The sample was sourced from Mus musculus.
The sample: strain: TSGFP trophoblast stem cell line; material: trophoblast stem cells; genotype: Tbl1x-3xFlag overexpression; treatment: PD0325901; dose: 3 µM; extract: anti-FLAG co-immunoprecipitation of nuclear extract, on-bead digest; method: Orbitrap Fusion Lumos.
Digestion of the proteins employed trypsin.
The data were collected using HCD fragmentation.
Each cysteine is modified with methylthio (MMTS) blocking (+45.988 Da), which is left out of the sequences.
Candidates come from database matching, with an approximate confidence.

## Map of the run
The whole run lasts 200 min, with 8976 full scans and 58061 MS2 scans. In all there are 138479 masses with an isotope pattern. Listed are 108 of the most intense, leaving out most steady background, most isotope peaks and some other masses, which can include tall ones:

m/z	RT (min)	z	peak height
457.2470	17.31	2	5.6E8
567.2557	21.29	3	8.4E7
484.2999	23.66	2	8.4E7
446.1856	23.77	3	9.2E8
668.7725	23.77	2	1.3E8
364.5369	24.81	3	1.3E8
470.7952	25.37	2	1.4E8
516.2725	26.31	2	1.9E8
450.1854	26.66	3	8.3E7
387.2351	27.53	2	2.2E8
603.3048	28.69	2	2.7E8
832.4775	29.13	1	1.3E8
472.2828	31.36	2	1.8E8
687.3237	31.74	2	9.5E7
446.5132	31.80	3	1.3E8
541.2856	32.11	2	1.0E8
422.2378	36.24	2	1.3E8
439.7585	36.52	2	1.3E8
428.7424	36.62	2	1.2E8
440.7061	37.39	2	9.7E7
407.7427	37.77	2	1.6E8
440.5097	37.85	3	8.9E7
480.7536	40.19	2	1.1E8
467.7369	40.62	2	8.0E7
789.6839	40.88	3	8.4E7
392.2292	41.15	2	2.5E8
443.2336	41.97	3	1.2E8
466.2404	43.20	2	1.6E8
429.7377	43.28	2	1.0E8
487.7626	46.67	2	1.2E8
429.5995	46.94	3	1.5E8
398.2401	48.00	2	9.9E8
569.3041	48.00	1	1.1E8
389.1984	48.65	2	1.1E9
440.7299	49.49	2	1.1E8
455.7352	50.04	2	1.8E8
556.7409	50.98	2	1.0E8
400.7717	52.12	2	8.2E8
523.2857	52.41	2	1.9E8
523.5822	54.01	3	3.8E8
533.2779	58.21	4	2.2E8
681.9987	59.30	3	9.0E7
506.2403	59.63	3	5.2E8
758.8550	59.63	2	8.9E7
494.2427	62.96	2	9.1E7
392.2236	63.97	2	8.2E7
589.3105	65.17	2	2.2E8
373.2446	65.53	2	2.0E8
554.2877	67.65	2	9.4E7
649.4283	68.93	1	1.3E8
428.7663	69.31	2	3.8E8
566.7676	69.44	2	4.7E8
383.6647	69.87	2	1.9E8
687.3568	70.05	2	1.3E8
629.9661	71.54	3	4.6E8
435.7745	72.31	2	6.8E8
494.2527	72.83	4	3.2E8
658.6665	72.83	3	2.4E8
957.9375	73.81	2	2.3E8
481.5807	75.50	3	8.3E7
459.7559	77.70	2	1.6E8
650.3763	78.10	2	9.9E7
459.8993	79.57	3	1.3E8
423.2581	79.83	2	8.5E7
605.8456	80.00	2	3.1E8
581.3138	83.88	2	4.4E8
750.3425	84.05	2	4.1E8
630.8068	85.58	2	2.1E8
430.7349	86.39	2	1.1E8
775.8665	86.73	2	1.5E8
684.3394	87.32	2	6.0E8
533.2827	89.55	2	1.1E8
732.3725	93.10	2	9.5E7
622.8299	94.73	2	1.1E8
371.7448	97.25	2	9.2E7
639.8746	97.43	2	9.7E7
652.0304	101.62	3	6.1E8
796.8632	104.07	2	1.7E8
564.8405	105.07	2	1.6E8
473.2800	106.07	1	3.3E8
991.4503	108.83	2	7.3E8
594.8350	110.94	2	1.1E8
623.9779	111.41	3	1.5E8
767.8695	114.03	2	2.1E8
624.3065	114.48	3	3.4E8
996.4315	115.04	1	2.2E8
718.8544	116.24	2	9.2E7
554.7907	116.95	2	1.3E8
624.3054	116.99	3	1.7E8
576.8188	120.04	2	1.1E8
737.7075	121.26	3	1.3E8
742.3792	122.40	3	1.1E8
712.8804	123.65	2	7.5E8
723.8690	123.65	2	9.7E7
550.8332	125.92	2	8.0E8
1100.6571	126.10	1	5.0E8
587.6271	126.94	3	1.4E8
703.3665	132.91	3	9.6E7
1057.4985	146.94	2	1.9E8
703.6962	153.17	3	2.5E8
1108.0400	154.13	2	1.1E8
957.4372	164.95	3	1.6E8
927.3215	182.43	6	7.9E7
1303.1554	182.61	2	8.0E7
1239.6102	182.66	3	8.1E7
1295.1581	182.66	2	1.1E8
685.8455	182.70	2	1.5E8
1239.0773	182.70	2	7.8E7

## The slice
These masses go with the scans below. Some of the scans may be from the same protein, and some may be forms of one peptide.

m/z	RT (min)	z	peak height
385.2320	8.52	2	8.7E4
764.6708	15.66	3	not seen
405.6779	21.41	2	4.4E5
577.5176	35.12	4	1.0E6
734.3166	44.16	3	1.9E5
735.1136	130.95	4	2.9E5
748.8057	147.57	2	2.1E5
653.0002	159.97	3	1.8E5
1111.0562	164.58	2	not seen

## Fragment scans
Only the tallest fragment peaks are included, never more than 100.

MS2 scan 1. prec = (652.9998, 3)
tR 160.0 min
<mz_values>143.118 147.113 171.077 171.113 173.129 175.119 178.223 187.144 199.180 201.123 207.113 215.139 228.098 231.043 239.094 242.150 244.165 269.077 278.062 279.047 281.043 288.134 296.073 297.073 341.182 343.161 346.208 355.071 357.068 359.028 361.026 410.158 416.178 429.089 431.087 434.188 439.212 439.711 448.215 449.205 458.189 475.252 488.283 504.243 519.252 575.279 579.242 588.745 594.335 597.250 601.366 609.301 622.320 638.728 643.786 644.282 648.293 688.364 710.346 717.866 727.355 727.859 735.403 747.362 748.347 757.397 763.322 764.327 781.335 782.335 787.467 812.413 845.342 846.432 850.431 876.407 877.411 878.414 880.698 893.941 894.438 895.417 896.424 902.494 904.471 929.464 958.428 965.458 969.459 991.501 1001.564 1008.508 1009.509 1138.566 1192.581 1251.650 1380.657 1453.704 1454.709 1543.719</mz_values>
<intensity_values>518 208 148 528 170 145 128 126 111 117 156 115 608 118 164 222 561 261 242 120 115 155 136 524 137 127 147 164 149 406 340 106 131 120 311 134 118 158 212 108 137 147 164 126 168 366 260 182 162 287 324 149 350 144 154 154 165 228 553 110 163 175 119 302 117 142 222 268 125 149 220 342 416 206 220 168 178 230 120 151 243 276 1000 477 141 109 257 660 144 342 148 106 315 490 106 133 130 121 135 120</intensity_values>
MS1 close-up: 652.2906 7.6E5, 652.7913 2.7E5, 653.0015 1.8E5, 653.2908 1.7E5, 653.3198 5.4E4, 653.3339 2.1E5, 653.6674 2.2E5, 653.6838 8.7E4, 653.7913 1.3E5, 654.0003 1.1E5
Possible identities:
1. VAYGIDSLFSFYHNVPK | 0.99
Source protein: Actin-related protein 5 (Actr5, Q80US4)
Ion assignments:
m/z 147.11: y1
m/z 244.17: y2
m/z 594.34: y5
m/z 757.40: y6
m/z 904.47: y7
m/z 991.50: y8
m/z 1138.57: y9
m/z 1251.65: y10
m/z 1453.70: y12
m/z 727.36: y12(2+)
m/z 812.41: y14(2+)
m/z 893.94: y15(2+)
m/z 929.46: y16(2+)
m/z 171.11: b2
m/z 143.12: a2
m/z 727.86: y12(2+) M+1
m/z 894.44: y15(2+) M+1
m/z 1454.71: y12 M+1

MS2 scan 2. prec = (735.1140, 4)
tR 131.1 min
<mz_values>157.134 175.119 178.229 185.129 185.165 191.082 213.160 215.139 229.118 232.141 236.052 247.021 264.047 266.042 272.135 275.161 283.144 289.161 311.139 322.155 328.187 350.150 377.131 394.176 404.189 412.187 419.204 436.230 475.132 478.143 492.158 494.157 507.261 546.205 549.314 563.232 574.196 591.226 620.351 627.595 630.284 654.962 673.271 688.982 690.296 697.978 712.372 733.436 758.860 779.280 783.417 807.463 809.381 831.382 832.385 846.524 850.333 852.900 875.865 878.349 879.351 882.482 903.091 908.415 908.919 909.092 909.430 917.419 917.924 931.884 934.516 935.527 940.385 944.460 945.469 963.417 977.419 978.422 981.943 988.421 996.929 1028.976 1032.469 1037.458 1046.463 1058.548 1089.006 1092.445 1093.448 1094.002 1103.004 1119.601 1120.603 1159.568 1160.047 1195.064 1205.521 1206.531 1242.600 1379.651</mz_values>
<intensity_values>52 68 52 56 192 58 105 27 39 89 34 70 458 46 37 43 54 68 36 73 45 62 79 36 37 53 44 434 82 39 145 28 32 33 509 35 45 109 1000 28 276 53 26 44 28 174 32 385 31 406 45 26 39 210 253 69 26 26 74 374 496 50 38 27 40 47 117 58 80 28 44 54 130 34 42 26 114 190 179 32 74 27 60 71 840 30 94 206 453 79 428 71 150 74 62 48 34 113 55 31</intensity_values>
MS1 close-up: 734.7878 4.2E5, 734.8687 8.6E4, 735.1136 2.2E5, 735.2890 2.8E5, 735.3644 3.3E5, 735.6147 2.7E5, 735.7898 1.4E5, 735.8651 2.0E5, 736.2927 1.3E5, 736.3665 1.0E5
Possible identities:
1. VIAQYHAVMNDHHTSEEELLAIFNR | 0.99
Source protein: Cell growth-regulating nucleolar protein (Lyar, Q08288)
Ion assignments:
m/z 175.12: y1
m/z 289.16: y2
m/z 436.23: y3
m/z 549.31: y4
m/z 275.16: y4(2+)
m/z 620.35: y5
m/z 733.44: y6
m/z 846.52: y7
m/z 909.09: y23(3+)
m/z 213.16: b2
m/z 712.37: b6
m/z 783.42: b7
m/z 882.48: b8
m/z 507.26: b9(2+)
m/z 1242.60: b11
m/z 1379.65: b12
m/z 758.86: b13(2+)
m/z 809.38: b14(2+)
m/z 852.90: b15(2+)
m/z 917.42: b16(2+)
m/z 981.94: b17(2+)
m/z 654.96: b17(3+)
m/z 1046.46: b18(2+)
m/z 697.98: b18(3+)
m/z 1103.00: b19(2+)
m/z 1195.06: b21(2+)
m/z 272.14: y2-NH3
m/z 419.20: y3-NH3
m/z 908.42: b16-H2O(2+)
m/z 1037.46: b18-H2O(2+)
m/z 1094.00: b19-H2O(2+)
m/z 185.17: a2
m/z 157.13: internal-IA-CO
m/z 185.13: internal-IA
m/z 908.92: b16-H2O(2+) M+1
m/z 909.43: y23(3+) M+1
m/z 917.92: b16(2+) M+1

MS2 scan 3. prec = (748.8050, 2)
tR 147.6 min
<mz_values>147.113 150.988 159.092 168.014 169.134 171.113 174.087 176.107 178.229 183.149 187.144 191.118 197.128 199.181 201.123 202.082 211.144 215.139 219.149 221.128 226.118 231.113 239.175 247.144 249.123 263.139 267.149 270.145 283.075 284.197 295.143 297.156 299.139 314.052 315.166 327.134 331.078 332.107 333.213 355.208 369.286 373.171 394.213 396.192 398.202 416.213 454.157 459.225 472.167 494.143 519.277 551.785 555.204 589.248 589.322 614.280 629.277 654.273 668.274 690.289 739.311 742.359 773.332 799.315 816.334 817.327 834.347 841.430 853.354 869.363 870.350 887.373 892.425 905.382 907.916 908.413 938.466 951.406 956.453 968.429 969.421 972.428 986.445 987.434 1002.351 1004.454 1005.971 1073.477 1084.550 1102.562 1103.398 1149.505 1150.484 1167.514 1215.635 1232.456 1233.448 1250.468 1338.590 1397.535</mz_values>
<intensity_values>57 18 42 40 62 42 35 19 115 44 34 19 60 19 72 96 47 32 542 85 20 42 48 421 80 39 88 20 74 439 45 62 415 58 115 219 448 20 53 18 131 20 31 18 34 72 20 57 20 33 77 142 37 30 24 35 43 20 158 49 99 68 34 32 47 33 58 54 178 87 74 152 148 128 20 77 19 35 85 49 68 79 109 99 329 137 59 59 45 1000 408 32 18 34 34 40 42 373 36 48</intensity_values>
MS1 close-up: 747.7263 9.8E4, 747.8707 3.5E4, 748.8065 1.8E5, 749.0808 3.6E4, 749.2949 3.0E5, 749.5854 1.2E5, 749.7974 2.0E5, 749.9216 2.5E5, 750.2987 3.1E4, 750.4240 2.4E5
Possible identities:
1. VFFTCNACGESVK | 0.99
Source protein: Cell growth-regulating nucleolar protein (Lyar, Q08288)
Ion assignments:
m/z 147.11: y1
m/z 333.21: y3
m/z 519.28: y5
m/z 668.27: y6
m/z 739.31: y7
m/z 853.35: y8
m/z 1002.35: y9
m/z 1103.40: y10
m/z 1250.47: y11
m/z 1397.54: y12
m/z 247.14: b2
m/z 394.21: b3
m/z 1232.46: y11-H2O
m/z 1233.45: y11-NH3
m/z 219.15: a2
m/z 373.17: internal-GESV
m/z 396.19: internal-FFT

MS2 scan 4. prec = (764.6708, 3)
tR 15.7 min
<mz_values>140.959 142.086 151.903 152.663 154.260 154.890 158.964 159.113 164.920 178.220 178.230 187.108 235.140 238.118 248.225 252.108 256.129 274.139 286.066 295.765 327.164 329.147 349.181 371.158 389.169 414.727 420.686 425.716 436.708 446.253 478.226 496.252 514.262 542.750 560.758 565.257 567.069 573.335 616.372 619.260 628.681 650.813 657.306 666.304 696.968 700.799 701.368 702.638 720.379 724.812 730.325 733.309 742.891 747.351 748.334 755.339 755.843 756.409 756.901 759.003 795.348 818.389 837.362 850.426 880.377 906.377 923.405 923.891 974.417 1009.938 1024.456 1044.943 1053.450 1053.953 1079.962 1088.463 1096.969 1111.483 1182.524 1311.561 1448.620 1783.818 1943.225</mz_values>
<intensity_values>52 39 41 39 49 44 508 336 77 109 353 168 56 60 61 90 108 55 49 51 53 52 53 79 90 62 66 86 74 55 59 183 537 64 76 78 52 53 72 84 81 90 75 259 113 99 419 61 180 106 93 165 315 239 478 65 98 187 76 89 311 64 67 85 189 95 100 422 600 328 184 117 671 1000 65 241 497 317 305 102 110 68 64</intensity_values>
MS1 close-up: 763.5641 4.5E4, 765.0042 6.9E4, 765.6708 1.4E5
Possible identities:
1. VSSATSSSHHEASTQETSESSR | 0.99
Source protein: Myeloid/lymphoid or mixed-lineage leukemia; translocated to, 6 (Mllt6, B1AR10)
Ion assignments:
m/z 349.18: y3
m/z 478.23: y4
m/z 565.26: y5
m/z 666.30: y6
m/z 795.35: y7
m/z 923.41: y8
m/z 1024.46: y9
m/z 1111.48: y10
m/z 1182.52: y11
m/z 1311.56: y12
m/z 1448.62: y13
m/z 724.81: y13(2+)
m/z 880.38: y16(2+)
m/z 923.89: y17(2+)
m/z 974.42: y18(2+)
m/z 1009.94: y19(2+)
m/z 1053.45: y20(2+)
m/z 702.64: y20(3+)
m/z 1096.97: y21(2+)
m/z 187.11: b2
m/z 274.14: b3
m/z 389.17: y7-H2O(2+)
m/z 906.38: y8-NH3
m/z 1044.94: y20-NH3(2+)
m/z 1088.46: y21-NH3(2+)
m/z 256.13: b3-H2O
m/z 327.16: b4-H2O
m/z 159.11: a2
m/z 759.00: prec-NH3(3+)
m/z 1053.95: y20(2+) M+1

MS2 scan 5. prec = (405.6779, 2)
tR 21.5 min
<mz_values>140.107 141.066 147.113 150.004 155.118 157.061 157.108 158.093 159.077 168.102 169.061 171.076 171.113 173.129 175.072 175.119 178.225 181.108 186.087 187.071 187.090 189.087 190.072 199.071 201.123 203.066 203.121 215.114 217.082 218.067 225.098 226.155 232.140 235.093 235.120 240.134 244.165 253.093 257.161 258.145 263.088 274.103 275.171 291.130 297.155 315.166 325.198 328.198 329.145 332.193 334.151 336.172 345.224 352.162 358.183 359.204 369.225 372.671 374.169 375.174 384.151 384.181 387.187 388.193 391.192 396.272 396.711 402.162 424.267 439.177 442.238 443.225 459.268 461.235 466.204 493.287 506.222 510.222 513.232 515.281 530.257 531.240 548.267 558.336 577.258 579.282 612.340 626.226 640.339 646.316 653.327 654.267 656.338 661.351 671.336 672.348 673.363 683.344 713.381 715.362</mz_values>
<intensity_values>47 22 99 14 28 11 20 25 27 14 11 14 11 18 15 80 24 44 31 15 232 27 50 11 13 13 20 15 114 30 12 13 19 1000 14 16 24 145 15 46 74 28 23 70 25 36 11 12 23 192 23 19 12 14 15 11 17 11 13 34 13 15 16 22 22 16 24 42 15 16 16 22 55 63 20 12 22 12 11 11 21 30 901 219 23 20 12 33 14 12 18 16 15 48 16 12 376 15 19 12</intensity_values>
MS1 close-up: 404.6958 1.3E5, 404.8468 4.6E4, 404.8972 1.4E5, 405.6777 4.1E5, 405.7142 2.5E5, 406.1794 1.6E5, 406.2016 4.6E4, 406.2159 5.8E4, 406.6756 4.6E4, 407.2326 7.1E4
Possible identities:
1. CISEGQK | 0.99
Source protein: Cell growth-regulating nucleolar protein (Lyar, Q08288)
Ion assignments:
m/z 147.11: y1
m/z 275.17: y2
m/z 332.19: y3
m/z 461.24: y4
m/z 548.27: y5
m/z 661.35: y6
m/z 263.09: b2
m/z 257.16: y2-H2O
m/z 258.15: y2-NH3
m/z 315.17: y3-NH3
m/z 443.23: y4-H2O
m/z 530.26: y5-H2O
m/z 531.24: y5-NH3
m/z 235.09: a2
m/z 158.09: internal-GQ-CO
m/z 159.08: internal-EG-CO
m/z 169.06: internal-EG-H2O
m/z 173.13: internal-IS-CO
m/z 186.09: internal-GQ
m/z 187.07: internal-EG
m/z 189.09: internal-SE-CO
m/z 199.07: internal-SE-H2O
m/z 201.12: internal-IS
m/z 217.08: internal-SE
m/z 274.10: internal-SEG
m/z 387.19: internal-ISEG
m/z 402.16: internal-SEGQ

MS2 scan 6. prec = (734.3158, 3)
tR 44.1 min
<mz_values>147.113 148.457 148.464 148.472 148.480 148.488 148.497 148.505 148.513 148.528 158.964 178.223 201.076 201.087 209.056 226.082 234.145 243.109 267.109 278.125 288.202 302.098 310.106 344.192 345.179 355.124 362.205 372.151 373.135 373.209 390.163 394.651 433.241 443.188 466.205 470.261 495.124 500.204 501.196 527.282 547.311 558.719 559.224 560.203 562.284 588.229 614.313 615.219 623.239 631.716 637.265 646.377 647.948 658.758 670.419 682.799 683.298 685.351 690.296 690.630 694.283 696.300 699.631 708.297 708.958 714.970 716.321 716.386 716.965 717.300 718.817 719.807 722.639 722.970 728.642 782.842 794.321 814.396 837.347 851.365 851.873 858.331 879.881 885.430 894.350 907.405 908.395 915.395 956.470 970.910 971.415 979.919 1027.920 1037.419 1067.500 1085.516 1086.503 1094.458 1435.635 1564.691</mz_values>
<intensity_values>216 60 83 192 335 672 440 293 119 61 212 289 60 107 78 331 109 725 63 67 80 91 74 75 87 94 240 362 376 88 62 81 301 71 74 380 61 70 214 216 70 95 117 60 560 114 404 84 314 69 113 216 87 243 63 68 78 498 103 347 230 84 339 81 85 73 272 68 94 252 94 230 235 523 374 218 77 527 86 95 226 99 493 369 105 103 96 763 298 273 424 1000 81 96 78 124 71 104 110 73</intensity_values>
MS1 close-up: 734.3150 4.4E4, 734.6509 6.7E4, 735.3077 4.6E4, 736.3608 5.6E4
Possible identities:
1. NQEAGHEAAGEEAAEASGPPEK with a sodium ion in place of a proton (+21.982 Da); the site is not settled | 0.90
Source protein: Cell growth-regulating nucleolar protein (Lyar, Q08288)
Ion assignments:
m/z 147.11: y1
m/z 373.21: y3
m/z 470.26: y4
m/z 527.28: y5
m/z 614.31: y6
m/z 685.35: y7
m/z 814.40: y8
m/z 885.43: y9
m/z 956.47: y10
m/z 1085.52: y11
m/z 682.80: y14(2+)
m/z 1435.64: y15
m/z 1564.69: y16
m/z 782.84: y16(2+)
m/z 851.37: y17(2+)
m/z 879.88: y18(2+)
m/z 915.40: y19(2+)
m/z 979.92: y20(2+)
m/z 696.30: y21(3+)
m/z 243.11: b2
m/z 372.15: b3
m/z 443.19: b4
m/z 500.20: b5
m/z 637.27: b6
m/z 837.35: b8
m/z 908.40: b9
m/z 558.72: b11(2+)
m/z 623.24: b12(2+)
m/z 658.76: b13(2+)
m/z 694.28: b14(2+)
m/z 794.32: b16(2+)
m/z 1027.92: b21(2+)
m/z 1067.50: y11-H2O
m/z 970.91: y20-H2O(2+)
m/z 971.42: y20-NH3(2+)
m/z 226.08: b2-NH3
m/z 355.12: b3-NH3
m/z 728.64: prec-NH3(3+)
m/z 201.09: internal-EA
m/z 267.11: internal-HE
m/z 559.22: b11(2+) M+1
m/z 683.30: y14(2+) M+1

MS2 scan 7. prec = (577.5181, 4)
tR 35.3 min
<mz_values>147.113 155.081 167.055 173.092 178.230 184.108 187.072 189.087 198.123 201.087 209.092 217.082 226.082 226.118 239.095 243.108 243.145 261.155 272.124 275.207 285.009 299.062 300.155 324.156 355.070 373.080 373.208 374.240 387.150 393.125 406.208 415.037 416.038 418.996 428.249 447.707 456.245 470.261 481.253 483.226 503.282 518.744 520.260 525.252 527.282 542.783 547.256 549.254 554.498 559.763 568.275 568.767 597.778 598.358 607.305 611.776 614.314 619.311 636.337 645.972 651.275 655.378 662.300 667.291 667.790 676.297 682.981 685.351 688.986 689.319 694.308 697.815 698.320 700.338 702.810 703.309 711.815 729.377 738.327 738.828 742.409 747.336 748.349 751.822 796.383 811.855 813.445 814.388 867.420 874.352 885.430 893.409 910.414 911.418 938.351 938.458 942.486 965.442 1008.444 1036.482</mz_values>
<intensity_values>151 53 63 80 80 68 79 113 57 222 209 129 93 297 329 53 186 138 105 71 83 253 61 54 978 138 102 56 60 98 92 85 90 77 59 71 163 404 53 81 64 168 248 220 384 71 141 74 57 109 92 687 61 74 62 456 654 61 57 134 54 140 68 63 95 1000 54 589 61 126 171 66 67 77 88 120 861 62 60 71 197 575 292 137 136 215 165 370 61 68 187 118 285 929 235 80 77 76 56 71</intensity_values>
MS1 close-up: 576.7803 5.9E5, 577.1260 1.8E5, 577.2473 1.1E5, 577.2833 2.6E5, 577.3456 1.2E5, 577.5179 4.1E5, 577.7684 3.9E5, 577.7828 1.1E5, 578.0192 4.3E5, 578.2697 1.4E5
Compared with scan 6, the neutral mass is about 106.12 Da heavier. Recurring here: that scan's y1, y3, y4, y5, y6, y7, y8 and y9. Moved by the same mass, divided by the ion's charge: that scan's b11(2+) to 611.78 (b12(2+) here), b12(2+) to 676.30 (b13(2+) here), b13(2+) to 711.82 (b14(2+) here), b14(2+) to 747.34 (b15(2+) here).
Possible identities:
1. KNQEAGHEAAGEEAAEASGPPEK | 0.99
Source protein: Cell growth-regulating nucleolar protein (Lyar, Q08288)
Ion assignments:
m/z 147.11: y1
m/z 373.21: y3
m/z 470.26: y4
m/z 527.28: y5
m/z 614.31: y6
m/z 685.35: y7
m/z 814.39: y8
m/z 885.43: y9
m/z 243.15: b2
m/z 447.71: b8(2+)
m/z 965.44: b9
m/z 483.23: b9(2+)
m/z 1036.48: b10
m/z 518.74: b10(2+)
m/z 547.26: b11(2+)
m/z 611.78: b12(2+)
m/z 676.30: b13(2+)
m/z 711.82: b14(2+)
m/z 747.34: b15(2+)
m/z 811.86: b16(2+)
m/z 796.38: y8-H2O
m/z 867.42: y9-H2O
m/z 938.46: y10-H2O
m/z 698.32: y15-H2O(2+)
m/z 226.12: b2-NH3
m/z 667.29: b13-H2O(2+)
m/z 667.79: b13-NH3(2+)
m/z 702.81: b14-H2O(2+)
m/z 703.31: b14-NH3(2+)
m/z 738.33: b15-H2O(2+)
m/z 738.83: b15-NH3(2+)
m/z 155.08: internal-GP
m/z 173.09: internal-EA-CO
m/z 187.07: internal-GE
m/z 201.09: internal-EA
m/z 243.11: internal-NQ
m/z 272.12: internal-EAA
m/z 324.16: internal-PPE
m/z 387.15: internal-AGEE
Another precursor seems to contribute: NKYEDEINK, 2+, precursor 576.78. Ions: y2 261.16, y3 374.24, b3 406.21, y4 503.28, y7 910.41

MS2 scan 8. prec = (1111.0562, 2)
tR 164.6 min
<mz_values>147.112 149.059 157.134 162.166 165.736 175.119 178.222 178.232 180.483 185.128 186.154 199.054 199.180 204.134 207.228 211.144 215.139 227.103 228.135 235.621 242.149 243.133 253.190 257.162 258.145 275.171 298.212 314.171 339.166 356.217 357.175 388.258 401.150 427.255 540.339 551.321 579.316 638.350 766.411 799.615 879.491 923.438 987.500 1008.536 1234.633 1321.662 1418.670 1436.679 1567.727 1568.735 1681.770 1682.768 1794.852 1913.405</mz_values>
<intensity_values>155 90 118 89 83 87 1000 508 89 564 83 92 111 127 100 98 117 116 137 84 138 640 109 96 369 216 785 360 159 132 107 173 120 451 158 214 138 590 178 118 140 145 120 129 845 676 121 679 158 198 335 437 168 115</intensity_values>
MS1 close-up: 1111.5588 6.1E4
Possible identities:
1. ALIELNMDSPEELQSYIQK | 0.99
Source protein: Actin-related protein 5 (Actr5, Q80US4)
Ion assignments:
m/z 147.11: y1
m/z 275.17: y2
m/z 388.26: y3
m/z 551.32: y4
m/z 638.35: y5
m/z 766.41: y6
m/z 879.49: y7
m/z 1008.54: y8
m/z 1234.63: y10
m/z 1321.66: y11
m/z 1436.68: y12
m/z 1567.73: y13
m/z 1681.77: y14
m/z 1794.85: y15
m/z 185.13: b2
m/z 298.21: b3
m/z 427.26: b4
m/z 540.34: b5
m/z 257.16: y2-H2O
m/z 258.15: y2-NH3
m/z 1418.67: y12-H2O
m/z 157.13: a2
m/z 215.14: internal-IE-CO
m/z 227.10: internal-PE
m/z 228.14: internal-LN
m/z 242.15: internal-LQ
m/z 243.13: internal-IE
m/z 339.17: internal-ELN-H2O
m/z 356.22: internal-LIE
m/z 357.18: internal-ELN
m/z 1568.74: y13 M+1
m/z 1682.77: y14 M+1

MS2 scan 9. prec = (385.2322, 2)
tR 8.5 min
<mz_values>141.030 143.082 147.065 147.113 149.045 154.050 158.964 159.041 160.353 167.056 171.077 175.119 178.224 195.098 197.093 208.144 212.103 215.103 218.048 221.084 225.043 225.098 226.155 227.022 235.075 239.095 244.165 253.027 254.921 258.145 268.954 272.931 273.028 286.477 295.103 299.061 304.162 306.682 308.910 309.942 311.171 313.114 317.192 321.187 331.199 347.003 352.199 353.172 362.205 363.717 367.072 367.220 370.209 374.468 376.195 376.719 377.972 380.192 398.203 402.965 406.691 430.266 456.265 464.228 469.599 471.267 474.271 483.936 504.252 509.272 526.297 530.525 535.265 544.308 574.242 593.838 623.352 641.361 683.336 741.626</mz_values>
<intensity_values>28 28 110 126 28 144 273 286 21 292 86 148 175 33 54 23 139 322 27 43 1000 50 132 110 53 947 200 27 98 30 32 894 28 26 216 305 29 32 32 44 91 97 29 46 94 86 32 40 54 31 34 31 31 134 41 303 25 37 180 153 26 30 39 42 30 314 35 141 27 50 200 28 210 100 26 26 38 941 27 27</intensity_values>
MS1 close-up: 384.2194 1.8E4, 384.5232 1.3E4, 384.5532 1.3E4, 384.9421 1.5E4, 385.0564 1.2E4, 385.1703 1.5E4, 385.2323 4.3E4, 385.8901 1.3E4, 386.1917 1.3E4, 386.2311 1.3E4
Possible identities:
1. KPNVSPK | 0.99
Source protein: Cell growth-regulating nucleolar protein (Lyar, Q08288)
Ion assignments:
m/z 147.11: y1
m/z 244.17: y2
m/z 331.20: y3
m/z 430.27: y4
m/z 544.31: y5
m/z 641.36: y6
m/z 321.19: y6(2+)
m/z 226.16: b2
m/z 526.30: b5
m/z 623.35: b6
m/z 208.14: b2-H2O
m/z 509.27: b5-NH3
m/z 376.72: prec-NH3(2+)
m/z 311.17: internal-PNV
m/z 398.20: internal-PNVS

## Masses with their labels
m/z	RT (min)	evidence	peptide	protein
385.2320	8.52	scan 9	KPNVSPK	Lyar
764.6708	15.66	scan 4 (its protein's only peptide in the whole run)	VSSATSSSHHEASTQETSESSR	Mllt6 (rests on one peptide)
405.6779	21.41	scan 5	CISEGQK	Lyar
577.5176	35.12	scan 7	KNQEAGHEAAGEEAAEASGPPEK	Lyar
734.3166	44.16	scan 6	NQEAGHEAAGEEAAEASGPPEK with a sodium ion in place of a proton (+21.982 Da) (unlocalised)	Lyar
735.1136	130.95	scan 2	VIAQYHAVMNDHHTSEEELLAIFNR	Lyar
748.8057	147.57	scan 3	VFFTCNACGESVK	Lyar
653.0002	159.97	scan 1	VAYGIDSLFSFYHNVPK	Actr5
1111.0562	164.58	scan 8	ALIELNMDSPEELQSYIQK	Actr5

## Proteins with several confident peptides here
- Scans 1 and 8: 2 peptides of Actin-related protein 5 (Actr5, Q80US4). These scans cover residues 161-177 and 345-363 of its 605 residues.
- Scans 2, 3, 5, 6, 7 and 9: 6 peptides of Cell growth-regulating nucleolar protein (Lyar, Q08288). These scans cover residues 2-14, 51-57, 87-93, 222-244 and 345-369 of its 388 residues.